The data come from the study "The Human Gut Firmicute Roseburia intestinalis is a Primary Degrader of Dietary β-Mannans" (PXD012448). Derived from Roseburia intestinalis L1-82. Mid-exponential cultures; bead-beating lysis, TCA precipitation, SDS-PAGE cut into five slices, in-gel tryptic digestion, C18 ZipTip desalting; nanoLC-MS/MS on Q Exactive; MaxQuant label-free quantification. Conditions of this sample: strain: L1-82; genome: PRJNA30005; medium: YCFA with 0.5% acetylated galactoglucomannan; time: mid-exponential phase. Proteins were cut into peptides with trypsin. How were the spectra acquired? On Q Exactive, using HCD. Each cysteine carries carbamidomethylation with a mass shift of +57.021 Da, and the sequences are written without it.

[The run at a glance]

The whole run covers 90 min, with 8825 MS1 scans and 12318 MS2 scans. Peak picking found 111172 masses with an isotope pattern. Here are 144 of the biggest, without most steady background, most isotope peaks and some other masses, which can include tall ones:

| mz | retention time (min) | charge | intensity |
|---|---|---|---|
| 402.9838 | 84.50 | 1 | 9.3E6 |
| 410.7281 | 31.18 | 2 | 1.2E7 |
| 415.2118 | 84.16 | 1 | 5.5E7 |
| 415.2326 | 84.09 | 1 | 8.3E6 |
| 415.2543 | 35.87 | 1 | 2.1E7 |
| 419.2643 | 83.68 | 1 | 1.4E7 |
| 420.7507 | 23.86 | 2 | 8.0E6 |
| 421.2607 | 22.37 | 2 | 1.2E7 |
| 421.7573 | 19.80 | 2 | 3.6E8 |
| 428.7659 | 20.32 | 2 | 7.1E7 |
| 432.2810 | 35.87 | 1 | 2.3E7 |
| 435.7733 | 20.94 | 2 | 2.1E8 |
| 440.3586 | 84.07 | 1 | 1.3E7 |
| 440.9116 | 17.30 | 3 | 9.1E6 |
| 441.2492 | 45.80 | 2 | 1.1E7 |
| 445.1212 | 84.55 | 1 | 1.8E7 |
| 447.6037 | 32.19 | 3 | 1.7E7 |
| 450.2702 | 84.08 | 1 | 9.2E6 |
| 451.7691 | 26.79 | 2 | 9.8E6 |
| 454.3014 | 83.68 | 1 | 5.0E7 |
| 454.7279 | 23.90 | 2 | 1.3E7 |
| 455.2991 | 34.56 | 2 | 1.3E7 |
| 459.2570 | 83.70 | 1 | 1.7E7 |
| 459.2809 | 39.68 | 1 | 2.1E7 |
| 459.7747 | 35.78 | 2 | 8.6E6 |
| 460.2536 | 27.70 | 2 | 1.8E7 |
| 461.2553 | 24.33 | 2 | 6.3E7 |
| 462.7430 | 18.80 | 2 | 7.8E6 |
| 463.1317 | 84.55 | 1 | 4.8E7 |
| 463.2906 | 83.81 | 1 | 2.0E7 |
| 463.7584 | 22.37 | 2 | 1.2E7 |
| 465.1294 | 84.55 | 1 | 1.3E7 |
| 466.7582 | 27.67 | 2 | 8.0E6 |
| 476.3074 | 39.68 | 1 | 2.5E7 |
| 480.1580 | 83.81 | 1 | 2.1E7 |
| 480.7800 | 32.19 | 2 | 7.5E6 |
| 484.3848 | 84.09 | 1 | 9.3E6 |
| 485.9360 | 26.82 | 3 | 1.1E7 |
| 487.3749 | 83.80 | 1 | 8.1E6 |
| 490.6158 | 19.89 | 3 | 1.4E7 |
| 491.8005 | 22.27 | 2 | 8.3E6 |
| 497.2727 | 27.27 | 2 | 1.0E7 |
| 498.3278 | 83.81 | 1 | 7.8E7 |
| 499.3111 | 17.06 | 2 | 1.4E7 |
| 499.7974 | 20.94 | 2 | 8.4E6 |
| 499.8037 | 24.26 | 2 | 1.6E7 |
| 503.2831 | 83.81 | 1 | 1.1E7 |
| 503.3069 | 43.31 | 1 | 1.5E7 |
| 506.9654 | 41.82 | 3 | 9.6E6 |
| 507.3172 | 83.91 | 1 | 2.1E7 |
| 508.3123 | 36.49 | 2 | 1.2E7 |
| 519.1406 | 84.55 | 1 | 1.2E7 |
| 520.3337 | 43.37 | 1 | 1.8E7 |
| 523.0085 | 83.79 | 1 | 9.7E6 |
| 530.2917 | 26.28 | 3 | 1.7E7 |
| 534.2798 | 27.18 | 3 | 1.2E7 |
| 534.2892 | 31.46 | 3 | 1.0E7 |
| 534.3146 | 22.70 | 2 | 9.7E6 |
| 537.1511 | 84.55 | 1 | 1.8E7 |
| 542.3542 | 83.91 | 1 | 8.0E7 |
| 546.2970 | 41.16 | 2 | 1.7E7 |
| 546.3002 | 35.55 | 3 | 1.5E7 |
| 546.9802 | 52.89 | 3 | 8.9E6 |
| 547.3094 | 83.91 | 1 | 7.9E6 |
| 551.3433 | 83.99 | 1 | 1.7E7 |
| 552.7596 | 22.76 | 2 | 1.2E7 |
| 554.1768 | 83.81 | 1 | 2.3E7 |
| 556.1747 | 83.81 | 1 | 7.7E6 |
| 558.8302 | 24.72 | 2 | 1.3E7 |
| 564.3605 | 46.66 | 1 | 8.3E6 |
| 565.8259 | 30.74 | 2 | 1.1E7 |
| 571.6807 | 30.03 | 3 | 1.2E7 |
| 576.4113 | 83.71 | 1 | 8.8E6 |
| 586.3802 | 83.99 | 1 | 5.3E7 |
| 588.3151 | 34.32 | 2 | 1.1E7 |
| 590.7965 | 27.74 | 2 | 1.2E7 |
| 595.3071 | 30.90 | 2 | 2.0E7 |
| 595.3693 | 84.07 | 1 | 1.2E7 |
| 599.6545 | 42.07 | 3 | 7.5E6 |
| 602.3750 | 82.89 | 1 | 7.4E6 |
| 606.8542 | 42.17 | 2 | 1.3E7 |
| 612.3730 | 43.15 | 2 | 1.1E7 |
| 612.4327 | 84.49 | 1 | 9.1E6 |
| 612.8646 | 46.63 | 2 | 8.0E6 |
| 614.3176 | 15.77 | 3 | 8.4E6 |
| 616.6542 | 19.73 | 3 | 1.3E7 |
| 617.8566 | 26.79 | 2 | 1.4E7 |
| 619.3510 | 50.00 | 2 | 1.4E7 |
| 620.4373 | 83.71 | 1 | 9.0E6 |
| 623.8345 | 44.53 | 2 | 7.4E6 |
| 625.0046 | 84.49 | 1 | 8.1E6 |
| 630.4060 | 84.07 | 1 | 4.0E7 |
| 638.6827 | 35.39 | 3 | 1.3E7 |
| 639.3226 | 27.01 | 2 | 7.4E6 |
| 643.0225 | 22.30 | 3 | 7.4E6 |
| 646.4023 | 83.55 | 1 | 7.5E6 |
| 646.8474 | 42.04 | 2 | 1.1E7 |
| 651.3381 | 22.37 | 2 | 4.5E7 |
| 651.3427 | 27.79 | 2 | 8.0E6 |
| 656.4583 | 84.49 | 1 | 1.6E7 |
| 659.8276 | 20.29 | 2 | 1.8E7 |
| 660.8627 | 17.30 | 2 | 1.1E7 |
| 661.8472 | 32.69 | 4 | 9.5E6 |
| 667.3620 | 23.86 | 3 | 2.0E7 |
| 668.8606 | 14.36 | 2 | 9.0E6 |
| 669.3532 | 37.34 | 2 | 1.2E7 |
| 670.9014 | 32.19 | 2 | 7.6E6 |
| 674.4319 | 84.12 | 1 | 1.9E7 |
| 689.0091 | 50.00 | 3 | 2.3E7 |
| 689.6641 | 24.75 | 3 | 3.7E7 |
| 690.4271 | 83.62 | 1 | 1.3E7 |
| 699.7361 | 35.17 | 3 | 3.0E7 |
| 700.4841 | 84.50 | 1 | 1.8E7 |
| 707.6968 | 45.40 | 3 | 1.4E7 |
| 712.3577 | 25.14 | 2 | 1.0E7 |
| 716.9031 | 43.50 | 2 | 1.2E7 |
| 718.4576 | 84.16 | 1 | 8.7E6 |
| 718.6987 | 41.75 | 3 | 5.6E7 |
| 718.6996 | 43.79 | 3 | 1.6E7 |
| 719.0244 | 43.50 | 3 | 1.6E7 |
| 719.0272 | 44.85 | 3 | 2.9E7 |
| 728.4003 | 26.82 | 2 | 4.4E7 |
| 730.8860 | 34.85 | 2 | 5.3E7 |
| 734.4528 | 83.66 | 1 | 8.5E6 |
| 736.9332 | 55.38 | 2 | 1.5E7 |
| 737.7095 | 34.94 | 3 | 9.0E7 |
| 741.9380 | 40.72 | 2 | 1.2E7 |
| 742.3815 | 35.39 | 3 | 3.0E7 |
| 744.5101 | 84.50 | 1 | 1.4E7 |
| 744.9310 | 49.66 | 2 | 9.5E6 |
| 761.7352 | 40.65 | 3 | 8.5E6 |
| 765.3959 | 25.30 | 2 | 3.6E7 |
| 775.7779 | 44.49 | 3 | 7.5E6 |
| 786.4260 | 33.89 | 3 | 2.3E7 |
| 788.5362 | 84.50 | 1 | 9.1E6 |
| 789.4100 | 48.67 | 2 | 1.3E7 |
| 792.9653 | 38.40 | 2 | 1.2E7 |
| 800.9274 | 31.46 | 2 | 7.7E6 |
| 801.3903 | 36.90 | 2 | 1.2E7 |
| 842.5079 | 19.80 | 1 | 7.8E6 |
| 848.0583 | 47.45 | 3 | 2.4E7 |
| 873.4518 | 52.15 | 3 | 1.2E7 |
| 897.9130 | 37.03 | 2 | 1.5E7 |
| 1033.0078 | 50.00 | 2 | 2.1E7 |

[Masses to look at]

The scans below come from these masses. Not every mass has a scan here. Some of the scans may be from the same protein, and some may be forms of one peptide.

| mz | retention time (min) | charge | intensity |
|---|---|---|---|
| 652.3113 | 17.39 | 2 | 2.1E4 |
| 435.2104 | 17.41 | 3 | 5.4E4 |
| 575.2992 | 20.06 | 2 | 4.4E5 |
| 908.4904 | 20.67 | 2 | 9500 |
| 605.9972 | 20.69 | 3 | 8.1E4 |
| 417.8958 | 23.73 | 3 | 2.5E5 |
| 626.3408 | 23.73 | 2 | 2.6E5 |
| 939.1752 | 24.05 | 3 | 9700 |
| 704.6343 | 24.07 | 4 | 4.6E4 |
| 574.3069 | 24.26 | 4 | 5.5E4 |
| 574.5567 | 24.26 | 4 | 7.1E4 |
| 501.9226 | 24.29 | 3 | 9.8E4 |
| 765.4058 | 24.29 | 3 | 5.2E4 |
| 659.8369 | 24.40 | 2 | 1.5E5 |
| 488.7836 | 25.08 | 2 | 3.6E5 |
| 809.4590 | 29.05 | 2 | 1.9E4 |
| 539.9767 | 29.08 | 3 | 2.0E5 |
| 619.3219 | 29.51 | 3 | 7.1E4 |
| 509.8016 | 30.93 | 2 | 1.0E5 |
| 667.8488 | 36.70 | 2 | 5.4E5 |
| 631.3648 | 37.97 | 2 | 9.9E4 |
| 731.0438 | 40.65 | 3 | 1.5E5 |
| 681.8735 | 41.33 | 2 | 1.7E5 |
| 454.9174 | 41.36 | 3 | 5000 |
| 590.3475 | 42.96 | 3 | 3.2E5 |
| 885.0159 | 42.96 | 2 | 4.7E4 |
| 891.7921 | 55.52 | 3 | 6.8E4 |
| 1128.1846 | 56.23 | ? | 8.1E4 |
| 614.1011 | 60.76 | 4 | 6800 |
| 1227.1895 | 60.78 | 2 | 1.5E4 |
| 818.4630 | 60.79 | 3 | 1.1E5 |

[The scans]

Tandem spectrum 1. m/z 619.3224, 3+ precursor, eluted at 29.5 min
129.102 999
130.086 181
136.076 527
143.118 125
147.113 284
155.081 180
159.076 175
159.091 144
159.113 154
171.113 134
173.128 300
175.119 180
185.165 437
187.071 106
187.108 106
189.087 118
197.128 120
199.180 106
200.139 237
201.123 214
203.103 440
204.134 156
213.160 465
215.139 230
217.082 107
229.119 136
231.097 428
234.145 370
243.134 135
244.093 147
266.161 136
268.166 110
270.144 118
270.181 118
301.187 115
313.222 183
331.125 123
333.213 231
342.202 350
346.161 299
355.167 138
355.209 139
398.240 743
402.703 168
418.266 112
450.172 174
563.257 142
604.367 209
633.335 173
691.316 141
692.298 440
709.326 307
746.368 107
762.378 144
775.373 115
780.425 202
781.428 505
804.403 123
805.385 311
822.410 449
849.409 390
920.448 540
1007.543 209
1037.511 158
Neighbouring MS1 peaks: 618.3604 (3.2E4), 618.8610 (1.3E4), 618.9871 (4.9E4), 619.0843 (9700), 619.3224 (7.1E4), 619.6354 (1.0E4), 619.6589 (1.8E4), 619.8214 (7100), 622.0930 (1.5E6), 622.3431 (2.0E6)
Interpreted peaks: 147.113: y1 +K | 234.145: y2 +S | 333.213: y3 +V | 633.335: y5 +NW | 762.378: y6 +E | 849.409: y7 +S | 920.448: y8 +A | 709.326: b6 | 355.167: b6^2 | 822.410: b7 +L | 129.102: y1-H2O | 130.086: y1-NH3 | 450.172: b4-NH3 | 563.257: b5-NH3 | 691.316: b6-H2O | 692.298: b6-NH3 | 346.161: b6-H2O^2 | 804.403: b7-H2O | 805.385: b7-NH3 | 402.703: b7-H2O^2 | 331.125: SEN internal | 159.091: imm(W)
Peptide: QNSHIELIASENWVSK picked at isotope +1
Posterior probability: 99%
Protein: Serine hydroxymethyltransferase (glyA, C7G8U3)

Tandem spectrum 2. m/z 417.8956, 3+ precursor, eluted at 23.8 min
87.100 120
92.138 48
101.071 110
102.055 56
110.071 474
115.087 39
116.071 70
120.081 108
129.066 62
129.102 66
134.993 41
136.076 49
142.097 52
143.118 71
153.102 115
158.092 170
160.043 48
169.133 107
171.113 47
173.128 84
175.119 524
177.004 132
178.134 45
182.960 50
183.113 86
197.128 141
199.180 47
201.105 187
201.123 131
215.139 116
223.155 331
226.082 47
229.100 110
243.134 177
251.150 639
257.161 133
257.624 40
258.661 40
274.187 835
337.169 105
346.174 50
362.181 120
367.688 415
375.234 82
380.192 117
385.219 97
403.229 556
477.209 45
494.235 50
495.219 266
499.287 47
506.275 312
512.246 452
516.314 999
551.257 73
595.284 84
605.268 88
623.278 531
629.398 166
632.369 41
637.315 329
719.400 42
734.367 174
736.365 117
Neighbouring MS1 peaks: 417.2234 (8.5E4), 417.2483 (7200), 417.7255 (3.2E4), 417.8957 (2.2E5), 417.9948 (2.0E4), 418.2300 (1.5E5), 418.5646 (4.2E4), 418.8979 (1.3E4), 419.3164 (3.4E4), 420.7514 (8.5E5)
Interpreted peaks: 175.119: y1 +R | 274.187: y2 +V | 403.229: y3 +E | 516.314: y4 +L | 258.661: y4^2 | 629.398: y5 +I | 251.150: b2 +HL | 380.192: b3 +E | 495.219: b4 +D | 623.278: b5 +Q | 736.365: b6 +I | 158.092: y1-NH3 | 257.161: y2-NH3 | 385.219: y3-H2O | 499.287: y4-NH3 | 362.181: b3-H2O | 477.209: b4-H2O | 605.268: b5-H2O | 223.155: a2 | 595.284: a5 | 215.139: LE-CO internal | 243.134: LE internal | 101.071: imm(Q) | 102.055: imm(E) | 110.071: imm(H)
Peptide: HLEDQILEVR
Posterior probability: 99%
Protein: Transcription termination/antitermination protein NusG (nusG, C7G6S7)

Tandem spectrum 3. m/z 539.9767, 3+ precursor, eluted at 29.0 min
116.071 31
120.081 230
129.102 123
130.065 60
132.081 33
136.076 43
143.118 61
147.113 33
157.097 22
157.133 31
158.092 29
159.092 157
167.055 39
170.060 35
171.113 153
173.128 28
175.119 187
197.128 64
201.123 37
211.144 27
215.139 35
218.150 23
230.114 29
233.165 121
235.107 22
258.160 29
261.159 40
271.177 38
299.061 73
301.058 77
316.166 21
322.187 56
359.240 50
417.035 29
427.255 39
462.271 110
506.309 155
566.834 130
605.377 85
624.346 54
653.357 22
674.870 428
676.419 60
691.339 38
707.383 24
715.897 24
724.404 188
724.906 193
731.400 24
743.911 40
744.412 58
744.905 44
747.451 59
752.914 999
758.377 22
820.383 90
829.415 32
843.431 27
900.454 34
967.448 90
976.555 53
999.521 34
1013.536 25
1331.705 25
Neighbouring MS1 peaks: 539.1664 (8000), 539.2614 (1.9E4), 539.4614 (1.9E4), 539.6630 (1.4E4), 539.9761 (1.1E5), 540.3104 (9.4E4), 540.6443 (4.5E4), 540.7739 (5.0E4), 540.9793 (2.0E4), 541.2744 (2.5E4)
Interpreted peaks: 175.119: y1 +R | 359.240: y3 +AI | 506.309: y4 +F | 605.377: y5 +V | 676.419: y6 +A | 747.451: y7 +A | 976.555: y9 +TQ | 566.834: y10^2 +R | 624.346: y11^2 +D | 674.870: y12^2 +T | 724.404: y13^2 +V | 752.914: y14^2 +G | 171.113: b2 +IG | 1013.536: b10 | 158.092: y1-NH3 | 271.177: y2-NH3 | 1331.705: y12-NH3 | 715.897: y13-NH3^2 | 743.911: y14-H2O^2 | 143.118: a2 | 129.102: GV-CO internal | 157.097: GV internal | 173.128: VT-CO internal | 201.123: VT internal | 230.114: TQ internal | 120.081: imm(F) | 724.906: y13^2 isotope | 744.412: y14-H2O^2 isotope
Peptide: IGVTDRTQAAVFAIR
Posterior probability: 99%
Protein: Stage 0 sporulation protein A homolog (degU, C7GCL7)
Probable second peptide in the scan: IFENDPFAK [z=2] - 147.113: y1 | 218.150: y2 | 261.159: b2 | 462.271: y4 | 691.339: y6 | 820.383: y7 | 967.448: y8

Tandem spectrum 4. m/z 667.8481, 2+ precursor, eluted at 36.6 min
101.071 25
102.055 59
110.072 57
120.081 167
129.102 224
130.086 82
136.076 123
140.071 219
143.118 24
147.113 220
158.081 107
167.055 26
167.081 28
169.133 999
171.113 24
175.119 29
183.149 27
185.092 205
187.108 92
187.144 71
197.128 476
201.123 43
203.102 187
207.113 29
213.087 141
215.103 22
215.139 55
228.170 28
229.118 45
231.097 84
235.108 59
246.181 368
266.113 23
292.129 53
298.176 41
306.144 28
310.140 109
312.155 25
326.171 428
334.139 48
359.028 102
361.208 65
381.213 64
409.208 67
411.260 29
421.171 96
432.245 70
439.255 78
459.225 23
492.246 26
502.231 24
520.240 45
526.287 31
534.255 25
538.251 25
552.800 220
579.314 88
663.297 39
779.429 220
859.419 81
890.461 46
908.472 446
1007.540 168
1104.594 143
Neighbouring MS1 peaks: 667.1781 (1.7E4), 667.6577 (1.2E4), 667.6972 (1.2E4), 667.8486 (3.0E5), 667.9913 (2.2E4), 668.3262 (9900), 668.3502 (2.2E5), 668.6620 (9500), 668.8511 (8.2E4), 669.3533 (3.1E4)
Interpreted peaks: 147.113: y1 +K | 246.181: y2 +V | 361.208: y3 +D | 432.245: y4 +A | 579.314: y5 +F | 779.429: y7 +IS | 908.472: y8 +E | 1007.540: y9 +V | 1104.594: y10 +P | 552.800: y10^2 | 231.097: b2 +ET | 129.102: y1-H2O | 130.086: y1-NH3 | 228.170: y2-H2O | 381.213: y7-H2O^2 | 890.461: y8-H2O | 213.087: b2-H2O | 310.140: b3-H2O | 409.208: b4-H2O | 538.251: b5-H2O | 102.055: a1 | 203.102: a2 | 169.133: PV-CO internal | 187.108: DV-CO internal | 197.128: PV internal | 201.123: IS internal | 207.113: SF-CO internal | 215.103: DV internal | 229.118: VE internal | 235.108: SF internal | 298.176: TPV internal | 306.144: SFA internal | 326.171: PVE internal | 334.139: FAD internal | 421.171: SFAD internal | 439.255: PVEI internal | 526.287: PVEIS internal | 120.081: imm(F)
Peptide: ETPVEISFADVK
Posterior probability: 99%
Protein: Transcription termination/antitermination protein NusG (nusG, C7G6S7)

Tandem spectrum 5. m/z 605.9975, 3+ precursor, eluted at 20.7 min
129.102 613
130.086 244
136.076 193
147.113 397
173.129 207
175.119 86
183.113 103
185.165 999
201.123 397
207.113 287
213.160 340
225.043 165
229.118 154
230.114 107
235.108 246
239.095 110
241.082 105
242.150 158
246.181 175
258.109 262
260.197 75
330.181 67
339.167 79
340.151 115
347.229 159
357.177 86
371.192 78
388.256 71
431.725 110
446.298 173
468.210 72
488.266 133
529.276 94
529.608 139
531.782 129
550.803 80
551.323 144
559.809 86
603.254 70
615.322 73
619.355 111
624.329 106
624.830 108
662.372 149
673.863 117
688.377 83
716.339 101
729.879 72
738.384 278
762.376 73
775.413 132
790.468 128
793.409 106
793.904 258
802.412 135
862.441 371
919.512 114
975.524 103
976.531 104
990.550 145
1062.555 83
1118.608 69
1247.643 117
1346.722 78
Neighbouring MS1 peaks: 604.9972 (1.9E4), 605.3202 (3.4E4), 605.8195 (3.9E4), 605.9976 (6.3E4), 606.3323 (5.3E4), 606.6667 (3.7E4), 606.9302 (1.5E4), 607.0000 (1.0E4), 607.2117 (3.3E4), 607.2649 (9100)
Interpreted peaks: 147.113: y1 +K | 246.181: y2 +V | 347.229: y3 +T | 446.298: y4 +V | 662.372: y6 +TD | 790.468: y7 +K | 919.512: y8 +E | 990.550: y9 +A | 1118.608: y10 +Q | 559.809: y10^2 | 1247.643: y11 +E | 624.329: y11^2 | 1346.722: y12 +V | 673.863: y12^2 | 738.384: y13^2 +E | 802.412: y14^2 +Q | 213.160: b2 +VL | 129.102: y1-H2O | 130.086: y1-NH3 | 550.803: y10-H2O^2 | 615.322: y11-H2O^2 | 793.409: y14-H2O^2 | 793.904: y14-NH3^2 | 551.323: b5-H2O | 185.165: a2 | 173.129: VT-CO internal | 183.113: VT-H2O internal | 201.123: VT internal | 229.118: EV internal | 230.114: QE-CO internal | 242.150: LQ internal | 258.109: QE internal | 339.167: QEV-H2O internal | 357.177: QEV internal | 371.192: LQE internal | 624.830: y11^2 isotope
Peptide: VLQEVEQAEKTDVTVK
Posterior probability: 99%
Protein: Type IV pilus assembly protein PilZ (ROSINTL182_07371, C7GBT6)

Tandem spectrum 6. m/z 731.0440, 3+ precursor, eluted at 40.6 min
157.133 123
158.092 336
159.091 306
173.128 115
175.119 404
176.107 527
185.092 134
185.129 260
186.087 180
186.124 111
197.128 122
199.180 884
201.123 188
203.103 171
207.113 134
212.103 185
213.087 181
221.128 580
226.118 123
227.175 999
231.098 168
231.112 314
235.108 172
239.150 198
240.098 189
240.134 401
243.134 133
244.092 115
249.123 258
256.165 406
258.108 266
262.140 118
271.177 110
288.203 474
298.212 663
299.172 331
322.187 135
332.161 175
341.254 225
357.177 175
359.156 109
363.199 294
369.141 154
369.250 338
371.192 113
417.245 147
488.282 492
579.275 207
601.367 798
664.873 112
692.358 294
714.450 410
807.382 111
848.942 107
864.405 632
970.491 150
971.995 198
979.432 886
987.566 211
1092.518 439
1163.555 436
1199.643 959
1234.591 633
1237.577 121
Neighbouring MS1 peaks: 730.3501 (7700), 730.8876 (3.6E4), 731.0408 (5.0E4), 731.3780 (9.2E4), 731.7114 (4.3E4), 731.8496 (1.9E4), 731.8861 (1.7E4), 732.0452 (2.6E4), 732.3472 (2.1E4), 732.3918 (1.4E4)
Interpreted peaks: 175.119: y1 +R | 288.203: y2 +L | 417.245: y3 +E | 488.282: y4 +A | 601.367: y5 +L | 714.450: y6 +I | 987.566: y8 +SW | 1199.643: y10 +PD | 971.995: y16^2 | 249.123: b2 +FT | 158.092: y1-NH3 | 271.177: y2-NH3 | 231.112: b2-H2O | 332.161: b3-H2O | 221.128: a2 | 298.212: ILA internal | 359.156: TEQ internal | 159.091: imm(W)
Peptide: FTTEQEQKPDSWILAELR
Posterior probability: 99%
Protein: Type IV pilus assembly protein PilZ (ROSINTL182_07371, C7GBT6)

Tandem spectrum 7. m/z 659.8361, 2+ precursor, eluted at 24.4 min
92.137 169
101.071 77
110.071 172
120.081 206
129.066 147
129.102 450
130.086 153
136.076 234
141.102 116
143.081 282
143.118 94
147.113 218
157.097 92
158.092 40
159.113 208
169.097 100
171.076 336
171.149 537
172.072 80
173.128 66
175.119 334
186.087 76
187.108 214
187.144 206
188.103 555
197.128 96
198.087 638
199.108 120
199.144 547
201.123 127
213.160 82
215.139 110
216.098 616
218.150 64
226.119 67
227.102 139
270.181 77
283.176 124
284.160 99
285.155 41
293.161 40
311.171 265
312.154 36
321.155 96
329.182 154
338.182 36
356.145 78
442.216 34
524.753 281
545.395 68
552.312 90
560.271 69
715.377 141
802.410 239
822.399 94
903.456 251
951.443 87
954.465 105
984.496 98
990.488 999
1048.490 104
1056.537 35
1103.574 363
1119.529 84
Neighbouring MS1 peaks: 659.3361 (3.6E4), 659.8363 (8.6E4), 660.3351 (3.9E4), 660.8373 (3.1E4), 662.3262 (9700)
Interpreted peaks: 175.119: y1 +R | 338.182: y2 +Y | 552.312: y4 +TL | 715.377: y5 +Y | 802.410: y6 +S | 903.456: y7 +T | 990.488: y8 +S | 1103.574: y9 +I | 216.098: b2 +NT | 329.182: b3 +I | 158.092: y1-NH3 | 321.155: y2-NH3 | 198.087: b2-H2O | 311.171: b3-H2O | 312.154: b3-NH3 | 188.103: a2 | 173.128: IS-CO internal | 187.144: TI-CO internal | 197.128: TI-H2O internal | 201.123: IS internal | 215.139: TI internal | 136.076: imm(Y)
Peptide: NTISTSYTLYR
Posterior probability: 99%
Protein: Bacterial group 3 Ig-like protein (RIL182_00909, C7G8U2)

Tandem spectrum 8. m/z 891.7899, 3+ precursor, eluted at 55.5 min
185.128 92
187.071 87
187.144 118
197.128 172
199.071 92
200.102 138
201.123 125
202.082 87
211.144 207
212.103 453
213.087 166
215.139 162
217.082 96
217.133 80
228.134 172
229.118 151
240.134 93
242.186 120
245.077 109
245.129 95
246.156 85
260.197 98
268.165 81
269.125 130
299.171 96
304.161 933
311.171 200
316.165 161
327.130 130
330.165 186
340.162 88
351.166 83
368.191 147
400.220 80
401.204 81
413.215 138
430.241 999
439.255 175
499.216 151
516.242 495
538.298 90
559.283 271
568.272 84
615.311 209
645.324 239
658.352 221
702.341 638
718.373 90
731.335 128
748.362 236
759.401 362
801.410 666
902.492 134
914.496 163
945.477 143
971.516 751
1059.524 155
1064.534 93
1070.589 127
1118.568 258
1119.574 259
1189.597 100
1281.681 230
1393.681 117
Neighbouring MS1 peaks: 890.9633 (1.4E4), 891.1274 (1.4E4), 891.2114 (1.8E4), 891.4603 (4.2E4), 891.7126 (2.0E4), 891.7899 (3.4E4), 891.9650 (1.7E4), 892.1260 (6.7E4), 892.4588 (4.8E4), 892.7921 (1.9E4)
Interpreted peaks: 304.161: y2 +ER | 516.242: y4 +PD | 615.311: y5 +V | 702.341: y6 +S | 801.410: y7 +V | 914.496: y8 +I | 971.516: y9 +G | 1070.589: y10 +V | 1281.681: y12 +PN | 200.102: b3 +AGA | 400.220: b5 +LS | 748.362: b8 +ANY | 499.216: y4-NH3 | 568.272: b7-NH3 | 731.335: b8-NH3 | 311.171: PNV internal | 316.165: PFA internal | 327.130: DPN internal | 330.165: TID internal | 368.191: PNVG internal | 401.204: ATID internal | 645.324: PFATID internal
Peptide: AGALSANYPFATIDPNVGIVSVPDER
Posterior probability: 90%
Protein: Ribosome-binding ATPase YchF (ychF, C7GF84)

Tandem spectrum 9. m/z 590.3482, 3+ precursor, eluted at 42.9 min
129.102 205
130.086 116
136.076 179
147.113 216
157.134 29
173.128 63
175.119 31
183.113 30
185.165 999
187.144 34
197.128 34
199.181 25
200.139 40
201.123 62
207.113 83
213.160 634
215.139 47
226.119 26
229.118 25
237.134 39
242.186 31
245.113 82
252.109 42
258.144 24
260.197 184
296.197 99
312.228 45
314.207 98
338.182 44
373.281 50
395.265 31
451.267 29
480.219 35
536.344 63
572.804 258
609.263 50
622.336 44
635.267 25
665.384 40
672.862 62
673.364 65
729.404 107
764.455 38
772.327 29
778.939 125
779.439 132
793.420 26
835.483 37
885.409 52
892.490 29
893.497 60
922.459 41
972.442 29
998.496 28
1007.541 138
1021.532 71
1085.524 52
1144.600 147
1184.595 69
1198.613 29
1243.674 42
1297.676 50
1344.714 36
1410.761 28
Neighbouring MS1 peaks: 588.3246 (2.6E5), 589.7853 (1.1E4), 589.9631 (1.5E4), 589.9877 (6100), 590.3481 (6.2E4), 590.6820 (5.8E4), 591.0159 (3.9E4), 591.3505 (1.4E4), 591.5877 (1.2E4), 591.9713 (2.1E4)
Interpreted peaks: 147.113: y1 +K | 260.197: y2 +L | 373.281: y3 +L | 187.144: y3^2 | 536.344: y4 +Y | 665.384: y5 +E | 764.455: y6 +V | 893.497: y7 +E | 1007.541: y8 +N | 1144.600: y9 +H | 572.804: y9^2 | 1243.674: y10 +V | 622.336: y10^2 | 1344.714: y11 +T | 672.862: y11^2 | 729.404: y12^2 +L | 778.939: y13^2 +V | 835.483: y14^2 +L | 213.160: b2 +VL | 312.228: b3 +V | 129.102: y1-H2O | 130.086: y1-NH3 | 242.186: y2-H2O | 185.165: a2 | 173.128: TV-CO internal | 183.113: TV-H2O internal | 197.128: LT-H2O internal | 201.123: TV internal | 215.139: LT internal | 229.118: EV internal | 237.134: VH internal | 252.109: HN internal | 296.197: VLT-H2O internal | 314.207: VLT internal | 338.182: TVH internal | 451.267: LTVH internal | 480.219: VHNE internal | 136.076: imm(Y) | 673.364: y11^2 isotope | 779.439: y13^2 isotope
Peptide: VLVLTVHNEVEYLLK
Posterior probability: 99%
Protein: Stage 0 sporulation protein A homolog (degU, C7GCL7)

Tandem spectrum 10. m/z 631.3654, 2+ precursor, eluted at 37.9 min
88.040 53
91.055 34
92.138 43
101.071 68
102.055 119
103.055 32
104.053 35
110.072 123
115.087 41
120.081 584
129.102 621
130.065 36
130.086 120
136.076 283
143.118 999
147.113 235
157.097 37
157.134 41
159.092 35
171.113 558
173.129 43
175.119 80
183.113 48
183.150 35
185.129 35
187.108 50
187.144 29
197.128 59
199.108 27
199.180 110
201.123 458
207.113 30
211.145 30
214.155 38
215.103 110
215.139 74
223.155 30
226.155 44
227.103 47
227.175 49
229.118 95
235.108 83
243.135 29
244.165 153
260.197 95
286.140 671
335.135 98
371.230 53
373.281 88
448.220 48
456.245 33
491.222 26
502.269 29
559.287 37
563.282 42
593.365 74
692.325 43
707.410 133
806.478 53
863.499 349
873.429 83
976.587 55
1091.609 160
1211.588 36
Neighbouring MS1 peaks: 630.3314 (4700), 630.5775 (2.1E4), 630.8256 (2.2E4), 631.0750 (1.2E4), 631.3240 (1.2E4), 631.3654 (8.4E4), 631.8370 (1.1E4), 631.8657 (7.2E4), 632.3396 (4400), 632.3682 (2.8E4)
Interpreted peaks: 147.113: y1 +K | 260.197: y2 +L | 373.281: y3 +L | 593.365: y5 +GY | 707.410: y6 +N | 806.478: y7 +V | 863.499: y8 +G | 976.587: y9 +I | 1091.609: y10 +D | 171.113: b2 +AV | 286.140: b3 +D | 456.245: b5 +IG | 129.102: y1-H2O | 130.086: y1-NH3 | 143.118: a2 | 157.097: GV internal | 187.108: VD-CO internal | 199.180: LL-CO internal | 201.123: DI-CO internal | 215.103: VD internal | 227.175: LL internal | 229.118: DI internal | 335.135: NGY internal | 448.220: NGYL internal | 88.040: imm(D) | 136.076: imm(Y)
Peptide: AVDIGVNGYLLK
Posterior probability: 99%
Protein: Stage 0 sporulation protein A homolog (degU, C7GCL7)

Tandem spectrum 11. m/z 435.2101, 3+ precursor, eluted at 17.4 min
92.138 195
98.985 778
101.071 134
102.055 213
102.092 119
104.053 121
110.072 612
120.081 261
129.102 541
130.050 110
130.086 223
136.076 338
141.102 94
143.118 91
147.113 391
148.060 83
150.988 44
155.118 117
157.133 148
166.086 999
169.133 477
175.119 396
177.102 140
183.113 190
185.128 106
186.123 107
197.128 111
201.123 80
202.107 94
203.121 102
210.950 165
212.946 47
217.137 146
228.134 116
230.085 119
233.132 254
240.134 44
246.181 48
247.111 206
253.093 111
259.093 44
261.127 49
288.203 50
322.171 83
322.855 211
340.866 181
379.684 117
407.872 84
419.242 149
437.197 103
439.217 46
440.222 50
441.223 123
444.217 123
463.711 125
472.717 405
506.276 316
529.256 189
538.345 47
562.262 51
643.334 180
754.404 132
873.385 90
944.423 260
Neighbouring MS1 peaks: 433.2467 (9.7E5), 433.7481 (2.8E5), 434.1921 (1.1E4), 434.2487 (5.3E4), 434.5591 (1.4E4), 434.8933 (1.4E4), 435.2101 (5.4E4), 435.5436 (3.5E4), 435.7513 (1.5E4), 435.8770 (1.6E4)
Interpreted peaks: 175.119: y1 +R | 288.203: y2 +I | 419.242: y3 +M | 506.276: y4 +S | 643.334: y5 +H | 322.171: y5^2 | 379.684: y6^2 +D | 873.385: y7 +D | 437.197: y7^2 | 944.423: y8 +A | 472.717: y8^2 | 529.256: y9^2 +I | 247.111: b2 +VM[Oxidation] | 463.711: y8-H2O^2 | 183.113: b2-CH4SO | 104.053: imm(M) | 110.072: imm(H)
Peptide: VM[Oxidation]IADDHSMIR
Posterior probability: 99%
Protein: Stage 0 sporulation protein A homolog (degU, C7GCL7)

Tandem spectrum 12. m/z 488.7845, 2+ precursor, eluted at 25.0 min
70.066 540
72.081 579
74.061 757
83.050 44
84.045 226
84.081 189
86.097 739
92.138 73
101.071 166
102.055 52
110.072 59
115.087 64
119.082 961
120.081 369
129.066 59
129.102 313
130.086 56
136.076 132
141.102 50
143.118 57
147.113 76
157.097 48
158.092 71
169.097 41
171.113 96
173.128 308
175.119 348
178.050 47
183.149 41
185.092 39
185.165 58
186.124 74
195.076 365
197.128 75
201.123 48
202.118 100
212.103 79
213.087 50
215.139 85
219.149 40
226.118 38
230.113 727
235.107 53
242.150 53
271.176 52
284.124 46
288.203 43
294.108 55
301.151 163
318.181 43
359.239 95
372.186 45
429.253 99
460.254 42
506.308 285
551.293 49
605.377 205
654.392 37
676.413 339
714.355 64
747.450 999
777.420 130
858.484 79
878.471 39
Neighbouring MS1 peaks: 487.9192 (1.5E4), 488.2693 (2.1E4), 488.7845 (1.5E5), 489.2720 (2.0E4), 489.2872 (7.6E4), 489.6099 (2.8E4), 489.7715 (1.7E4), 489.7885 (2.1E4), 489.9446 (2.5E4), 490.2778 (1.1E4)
Against scan 3, this peptide measures about 641.35 Da lighter. The peaks in common include that scan's y1, y3, y4, y5, y6 and y7. Moved by the same mass: scan 3's b10 to 372.186 (b4 here).
Interpreted peaks: 175.119: y1 +R | 288.203: y2 +I | 359.239: y3 +A | 506.308: y4 +F | 605.377: y5 +V | 676.413: y6 +A | 747.450: y7 +A | 230.113: b2 +TQ | 301.151: b3 +A | 372.186: b4 +A | 158.092: y1-NH3 | 271.176: y2-NH3 | 858.484: y8-NH3 | 212.103: b2-H2O | 213.087: b2-NH3 | 284.124: b3-NH3 | 74.061: a1 | 202.118: a2 | 143.118: AV-CO internal | 171.113: AV internal | 242.150: AAV internal | 318.181: AVF internal | 72.081: imm(V) | 84.045: imm(Q-NH3) | 86.097: imm(L/I) | 101.071: imm(Q) | 120.081: imm(F)
Peptide: TQAAVFAIR
Posterior probability: 99%
Protein: Stage 0 sporulation protein A homolog (degU, C7GCL7)

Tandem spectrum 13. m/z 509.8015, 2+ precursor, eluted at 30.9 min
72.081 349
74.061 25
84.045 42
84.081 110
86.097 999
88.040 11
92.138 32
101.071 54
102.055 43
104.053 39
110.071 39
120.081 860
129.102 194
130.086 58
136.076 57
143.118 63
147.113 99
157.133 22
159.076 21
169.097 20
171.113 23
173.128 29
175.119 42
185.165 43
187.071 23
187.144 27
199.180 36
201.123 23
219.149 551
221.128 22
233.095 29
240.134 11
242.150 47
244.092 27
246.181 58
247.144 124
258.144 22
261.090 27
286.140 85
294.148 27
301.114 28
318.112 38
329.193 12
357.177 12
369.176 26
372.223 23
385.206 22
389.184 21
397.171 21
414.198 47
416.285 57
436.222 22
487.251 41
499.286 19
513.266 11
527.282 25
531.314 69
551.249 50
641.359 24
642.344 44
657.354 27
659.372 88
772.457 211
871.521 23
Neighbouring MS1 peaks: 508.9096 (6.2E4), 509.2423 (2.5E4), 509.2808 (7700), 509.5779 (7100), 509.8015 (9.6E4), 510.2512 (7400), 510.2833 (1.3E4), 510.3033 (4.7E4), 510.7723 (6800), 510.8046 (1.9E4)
Interpreted peaks: 147.113: y1 +K | 246.181: y2 +V | 416.285: y4 +GL | 531.314: y5 +D | 659.372: y6 +Q | 772.457: y7 +I | 871.521: y8 +V | 247.144: b2 +FV | 129.102: y1-H2O | 130.086: y1-NH3 | 641.359: y6-H2O | 642.344: y6-NH3 | 219.149: a2 | 143.118: GL-CO internal | 171.113: GL internal | 242.150: IQ internal | 244.092: QD internal | 286.140: DGL internal | 301.114: QDG internal | 357.177: IQD internal | 385.206: DGLV internal | 414.198: IQDG internal | 72.081: imm(V) | 84.045: imm(Q-NH3) | 84.081: imm(K-NH3) | 86.097: imm(L/I) | 88.040: imm(D) | 101.071: imm(Q) | 120.081: imm(F)
Peptide: FVIQDGLVK
Posterior probability: 99%
Protein: S4 domain protein (ROSINTL182_07642, C7GCK4)

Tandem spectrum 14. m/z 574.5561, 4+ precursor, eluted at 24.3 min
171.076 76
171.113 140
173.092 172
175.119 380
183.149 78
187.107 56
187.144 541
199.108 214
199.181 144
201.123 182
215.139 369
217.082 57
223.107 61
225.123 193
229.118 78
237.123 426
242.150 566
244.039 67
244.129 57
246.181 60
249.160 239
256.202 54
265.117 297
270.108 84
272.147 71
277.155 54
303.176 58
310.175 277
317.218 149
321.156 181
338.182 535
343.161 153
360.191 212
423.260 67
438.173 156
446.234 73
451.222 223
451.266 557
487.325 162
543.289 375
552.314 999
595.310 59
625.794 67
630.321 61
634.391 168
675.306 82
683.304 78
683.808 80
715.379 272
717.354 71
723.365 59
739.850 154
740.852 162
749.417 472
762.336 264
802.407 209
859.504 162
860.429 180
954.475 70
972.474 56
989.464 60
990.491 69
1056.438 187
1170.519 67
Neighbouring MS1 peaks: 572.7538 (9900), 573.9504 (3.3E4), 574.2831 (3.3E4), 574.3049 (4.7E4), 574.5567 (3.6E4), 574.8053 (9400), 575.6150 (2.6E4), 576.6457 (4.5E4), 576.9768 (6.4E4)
Interpreted peaks: 175.119: y1 +R | 338.182: y2 +Y | 451.266: y3 +L | 552.314: y4 +T | 715.379: y5 +Y | 802.407: y6 +S | 990.491: y8 +ST | 215.139: b2 +IT | 321.156: y2-NH3 | 972.474: y8-H2O | 543.289: y9-H2O^2 | 360.191: b3-H2O | 187.144: a2
Peptide: ITYLDKNKNTISTSYTLYR picked at isotope +1
Posterior probability: 50%
Lower-ranked matches: ITYLDKNKN[Deamidated]TISTSYTLYR - 20%; ITYLDKN[Deamidated]KNTISTSYTLYR - 20%
The 1 Da shift has two readings: isotope or deamidation.
Protein: Bacterial group 3 Ig-like protein (RIL182_00909, C7G8U2)

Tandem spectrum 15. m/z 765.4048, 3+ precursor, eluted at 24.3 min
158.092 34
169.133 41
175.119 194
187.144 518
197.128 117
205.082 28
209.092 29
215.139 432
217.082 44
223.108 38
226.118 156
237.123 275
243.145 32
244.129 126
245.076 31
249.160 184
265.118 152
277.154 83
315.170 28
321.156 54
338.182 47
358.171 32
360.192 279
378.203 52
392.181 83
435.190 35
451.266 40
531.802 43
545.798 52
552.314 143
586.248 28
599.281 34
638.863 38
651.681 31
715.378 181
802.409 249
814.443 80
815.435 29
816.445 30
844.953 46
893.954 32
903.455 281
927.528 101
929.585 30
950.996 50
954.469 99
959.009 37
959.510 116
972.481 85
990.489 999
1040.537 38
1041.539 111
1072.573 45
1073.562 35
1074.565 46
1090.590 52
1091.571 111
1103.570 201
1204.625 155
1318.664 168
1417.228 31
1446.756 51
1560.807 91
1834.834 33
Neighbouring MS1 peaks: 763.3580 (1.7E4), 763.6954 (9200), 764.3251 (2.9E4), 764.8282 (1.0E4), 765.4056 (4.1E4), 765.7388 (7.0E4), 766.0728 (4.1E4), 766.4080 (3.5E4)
Relative to scan 7, the neutral mass is about 975.53 Da heavier. The peaks in common include scan 7's y1, y2, y4, y5, y6, y7, y8 and y9.
Interpreted peaks: 175.119: y1 +R | 338.182: y2 +Y | 451.266: y3 +L | 552.314: y4 +T | 715.378: y5 +Y | 802.409: y6 +S | 903.455: y7 +T | 990.489: y8 +S | 1103.570: y9 +I | 1204.625: y10 +T | 1318.664: y11 +N | 1446.756: y12 +K | 1560.807: y13 +N | 844.953: y14^2 +K | 959.009: y16^2 +LD | 1040.537: y17^2 +Y | 215.139: b2 +IT | 378.203: b3 +Y | 1090.590: b9 | 545.798: b9^2 | 158.092: y1-NH3 | 321.156: y2-NH3 | 972.481: y8-H2O | 893.954: y15-NH3^2 | 197.128: b2-H2O | 360.192: b3-H2O | 959.510: b8-NH3 | 1072.573: b9-H2O | 1073.562: b9-NH3 | 187.144: a2 | 237.123: TY-CO internal | 243.145: KN internal | 244.129: DK internal | 249.160: YL-CO internal | 265.118: TY internal | 277.154: YL internal | 358.171: DKN internal | 392.181: YLD internal | 1074.565: b9-NH3 isotope
Peptide: ITYLDKNKNTISTSYTLYR
Posterior probability: 99%
Protein: Bacterial group 3 Ig-like protein (RIL182_00909, C7G8U2)

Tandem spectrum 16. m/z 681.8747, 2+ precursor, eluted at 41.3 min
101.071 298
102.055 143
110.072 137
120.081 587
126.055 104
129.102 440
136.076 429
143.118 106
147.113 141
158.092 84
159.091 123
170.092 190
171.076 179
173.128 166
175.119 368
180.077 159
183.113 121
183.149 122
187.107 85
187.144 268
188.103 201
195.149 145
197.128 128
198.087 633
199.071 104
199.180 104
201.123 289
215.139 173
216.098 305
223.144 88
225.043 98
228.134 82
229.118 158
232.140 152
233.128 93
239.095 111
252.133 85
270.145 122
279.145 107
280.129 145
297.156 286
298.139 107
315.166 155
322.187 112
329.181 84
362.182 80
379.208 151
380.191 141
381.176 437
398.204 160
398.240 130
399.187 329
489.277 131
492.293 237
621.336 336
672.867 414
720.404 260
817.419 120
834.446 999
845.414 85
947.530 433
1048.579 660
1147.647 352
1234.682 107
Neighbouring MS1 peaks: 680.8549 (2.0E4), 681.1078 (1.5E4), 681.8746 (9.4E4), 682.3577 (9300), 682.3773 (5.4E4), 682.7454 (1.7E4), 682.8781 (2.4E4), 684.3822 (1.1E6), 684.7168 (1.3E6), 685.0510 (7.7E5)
Interpreted peaks: 175.119: y1 +R | 232.140: y2 +G | 379.208: y3 +F | 492.293: y4 +L | 621.336: y5 +E | 720.404: y6 +V | 834.446: y7 +N | 947.530: y8 +I | 1048.579: y9 +T | 1147.647: y10 +V | 1234.682: y11 +S | 216.098: b2 +QS | 315.166: b3 +V | 158.092: y1-NH3 | 362.182: y3-NH3 | 817.419: y7-NH3 | 198.087: b2-H2O | 199.071: b2-NH3 | 297.156: b3-H2O | 298.139: b3-NH3 | 398.204: b4-H2O | 399.187: b4-NH3 | 101.071: a1 | 188.103: a2 | 672.867: parent-H2O^2 | 173.128: VT-CO internal | 183.113: VT-H2O internal | 187.107: SV internal | 187.144: TI-CO internal | 197.128: TI-H2O internal | 201.123: VT internal | 215.139: TI internal | 228.134: IN internal | 229.118: VE internal | 329.181: TIN internal | 102.055: imm(E) | 120.081: imm(F)
Peptide: QSVTINVELFGR
Posterior probability: 99%
Protein: Transcription termination/antitermination protein NusG (nusG, C7G6S7)

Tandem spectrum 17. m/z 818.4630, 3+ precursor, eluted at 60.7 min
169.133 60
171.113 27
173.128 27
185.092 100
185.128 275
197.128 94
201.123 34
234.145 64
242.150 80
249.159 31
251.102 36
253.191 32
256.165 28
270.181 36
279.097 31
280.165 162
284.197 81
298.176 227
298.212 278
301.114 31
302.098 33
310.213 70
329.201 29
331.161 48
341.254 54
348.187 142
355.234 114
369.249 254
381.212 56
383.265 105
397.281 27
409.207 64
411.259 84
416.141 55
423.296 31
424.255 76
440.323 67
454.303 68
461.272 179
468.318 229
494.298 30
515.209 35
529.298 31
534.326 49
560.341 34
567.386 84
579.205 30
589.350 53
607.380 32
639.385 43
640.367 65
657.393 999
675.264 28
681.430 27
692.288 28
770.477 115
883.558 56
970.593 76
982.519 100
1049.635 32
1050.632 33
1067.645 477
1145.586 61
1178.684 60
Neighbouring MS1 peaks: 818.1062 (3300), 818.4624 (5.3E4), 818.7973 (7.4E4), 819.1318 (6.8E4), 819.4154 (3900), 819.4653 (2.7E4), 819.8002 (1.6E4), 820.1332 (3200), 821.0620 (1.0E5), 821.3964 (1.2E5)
Interpreted peaks: 234.145: y2 +SK | 348.187: y3 +N | 461.272: y4 +L | 560.341: y5 +V | 657.393: y6 +P | 329.201: y6^2 | 770.477: y7 +I | 883.558: y8 +L | 970.593: y9 +S | 1067.645: y10 +P | 534.326: y10^2 | 185.128: b2 +AI | 298.212: b3 +L | 369.249: b4 +A | 468.318: b5 +V | 567.386: b6 +V | 681.430: b7 +N | 982.519: b10 +GED | 1145.586: b11 +Y | 331.161: y3-NH3 | 639.385: y6-H2O | 640.367: y6-NH3 | 1049.635: y10-H2O | 1178.684: y11-NH3 | 589.350: y11-H2O^2 | 341.254: a4 | 440.323: a5 | 169.133: PV-CO internal | 171.113: AV internal | 173.128: SL-CO internal | 185.092: PS internal | 197.128: PV internal | 201.123: SL internal | 242.150: IQ internal | 251.102: DY-CO internal | 270.181: AVV internal | 279.097: DY internal | 280.165: PSL-H2O internal | 284.197: LAV internal | 298.176: PSL internal | 301.114: NGE internal | 302.098: GED internal | 310.213: IPV internal | 383.265: LAVV internal | 397.281: ILAV internal | 411.259: PSLI internal | 416.141: NGED internal | 423.296: LIPV internal | 424.255: PVLN internal | 607.380: PSLIPV internal | 1050.632: y10-H2O isotope
Peptide: AILAVVNGEDYIQPSLIPVLNSK
Posterior probability: 99%
Protein: Stage 0 sporulation protein A homolog (degU, C7GCL7)

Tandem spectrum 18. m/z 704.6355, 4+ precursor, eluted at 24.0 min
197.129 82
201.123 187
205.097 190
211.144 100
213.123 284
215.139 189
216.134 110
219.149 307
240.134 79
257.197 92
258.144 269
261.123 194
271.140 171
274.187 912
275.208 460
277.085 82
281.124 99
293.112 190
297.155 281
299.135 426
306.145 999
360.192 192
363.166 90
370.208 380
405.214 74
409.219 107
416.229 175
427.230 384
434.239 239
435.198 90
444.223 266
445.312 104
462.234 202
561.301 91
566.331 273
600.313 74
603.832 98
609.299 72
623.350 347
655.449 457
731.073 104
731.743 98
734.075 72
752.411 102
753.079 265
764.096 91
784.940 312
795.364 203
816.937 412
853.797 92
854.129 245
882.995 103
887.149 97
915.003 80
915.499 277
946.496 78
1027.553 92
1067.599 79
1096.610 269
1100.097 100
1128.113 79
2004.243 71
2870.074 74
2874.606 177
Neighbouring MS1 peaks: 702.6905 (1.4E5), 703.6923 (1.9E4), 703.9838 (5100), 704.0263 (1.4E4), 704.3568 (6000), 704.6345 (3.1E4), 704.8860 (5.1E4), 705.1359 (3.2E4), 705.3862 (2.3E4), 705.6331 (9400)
Interpreted peaks: 275.208: y2 +KK | 445.312: y4 +GI | 655.449: y6 +PL | 603.832: y10^2 | 816.937: y14^2 | 915.003: y16^2 +PV | 1128.113: y21^2 | 752.411: y21^3 | 887.149: y25^3 | 258.144: b3 +GVT | 462.234: b5 +GF | 561.301: b6 +V | 257.197: y2-H2O | 784.940: y14-CH4SO^2 | 882.995: y16-CH4SO^2 | 240.134: b3-H2O | 297.155: b4-H2O | 444.223: b5-H2O | 600.313: b7-H2O | 434.239: a5 | 299.135: GPGS internal | 306.145: TGF internal | 370.208: PGSK internal | 405.214: VTGF internal | 566.331: PGSKPV internal
Peptide: GVTGFVGPGSKPVPLTDM[Oxidation]EM[Oxidation]KPLGIKK
Posterior probability: 90%
Protein: Transcription termination/antitermination protein NusG (nusG, C7G6S7)

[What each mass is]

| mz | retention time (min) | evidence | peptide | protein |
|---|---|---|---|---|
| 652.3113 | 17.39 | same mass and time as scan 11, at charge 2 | VM[Oxidation]IADDHSMIR | degU |
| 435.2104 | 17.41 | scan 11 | VM[Oxidation]IADDHSMIR | degU |
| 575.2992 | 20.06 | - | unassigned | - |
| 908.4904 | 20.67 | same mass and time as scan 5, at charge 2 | VLQEVEQAEKTDVTVK | Type IV pilus assembly protein PilZ (C7GBT6) |
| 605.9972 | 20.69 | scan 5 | VLQEVEQAEKTDVTVK | Type IV pilus assembly protein PilZ (C7GBT6) |
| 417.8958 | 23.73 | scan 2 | HLEDQILEVR | nusG |
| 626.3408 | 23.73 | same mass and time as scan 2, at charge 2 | HLEDQILEVR | nusG |
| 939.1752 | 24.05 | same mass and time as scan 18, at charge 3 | GVTGFVGPGSKPVPLTDM[Oxidation]EM[Oxidation]KPLGIKK | nusG |
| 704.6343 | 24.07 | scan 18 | GVTGFVGPGSKPVPLTDM[Oxidation]EM[Oxidation]KPLGIKK | nusG |
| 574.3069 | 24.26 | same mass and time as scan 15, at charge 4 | ITYLDKNKNTISTSYTLYR | Bacterial group 3 Ig-like protein (C7G8U2) |
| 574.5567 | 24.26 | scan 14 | ITYLDKNKNTISTSYTLYR picked at isotope +1 (uncertain) | Bacterial group 3 Ig-like protein (C7G8U2) |
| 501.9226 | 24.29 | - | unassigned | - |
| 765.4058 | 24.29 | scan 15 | ITYLDKNKNTISTSYTLYR | Bacterial group 3 Ig-like protein (C7G8U2) |
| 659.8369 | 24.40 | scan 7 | NTISTSYTLYR | Bacterial group 3 Ig-like protein (C7G8U2) |
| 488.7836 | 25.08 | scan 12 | TQAAVFAIR | degU |
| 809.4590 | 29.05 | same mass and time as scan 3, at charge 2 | IGVTDRTQAAVFAIR | degU |
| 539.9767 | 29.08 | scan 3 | IGVTDRTQAAVFAIR | degU |
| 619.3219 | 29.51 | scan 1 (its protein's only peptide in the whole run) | QNSHIELIASENWVSK picked at isotope +1 | glyA (rests on one peptide) |
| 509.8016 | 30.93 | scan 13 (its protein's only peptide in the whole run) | FVIQDGLVK | S4 domain protein (C7GCK4) (rests on one peptide) |
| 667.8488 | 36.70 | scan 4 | ETPVEISFADVK | nusG |
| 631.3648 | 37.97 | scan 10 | AVDIGVNGYLLK | degU |
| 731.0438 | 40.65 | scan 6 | FTTEQEQKPDSWILAELR | Type IV pilus assembly protein PilZ (C7GBT6) |
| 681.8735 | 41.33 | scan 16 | QSVTINVELFGR | nusG |
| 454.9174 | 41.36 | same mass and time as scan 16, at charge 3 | QSVTINVELFGR | nusG |
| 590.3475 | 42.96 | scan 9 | VLVLTVHNEVEYLLK | degU |
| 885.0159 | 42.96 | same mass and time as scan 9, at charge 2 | VLVLTVHNEVEYLLK | degU |
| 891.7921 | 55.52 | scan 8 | AGALSANYPFATIDPNVGIVSVPDER | ychF |
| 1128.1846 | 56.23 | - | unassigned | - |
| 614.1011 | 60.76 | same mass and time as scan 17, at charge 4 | AILAVVNGEDYIQPSLIPVLNSK | degU |
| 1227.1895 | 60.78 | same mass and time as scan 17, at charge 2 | AILAVVNGEDYIQPSLIPVLNSK | degU |
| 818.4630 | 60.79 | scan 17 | AILAVVNGEDYIQPSLIPVLNSK | degU |

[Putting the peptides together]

- Scans 2, 4, 16 and 18: 4 peptides of Transcription termination/antitermination protein NusG (nusG, C7G6S7). These scans cover residues 31-40, 85-111 and 146-169 of its 172 residues.
- Scans 3, 9, 10, 11, 12 and 17: 6 peptides of Stage 0 sporulation protein A homolog (degU, C7GCL7). These scans cover residues 5-15, 79-105, 115-137 and 193-207 of its 213 residues.
- Scans 5 and 6: 2 peptides of Type IV pilus assembly protein PilZ (ROSINTL182_07371, C7GBT6). These scans cover residues 19-34 and 169-186 of its 255 residues.
- Scans 7, 14 and 15: 2 peptides of Bacterial group 3 Ig-like protein (RIL182_00909, C7G8U2). These scans cover residues 250-268 of its 274 residues.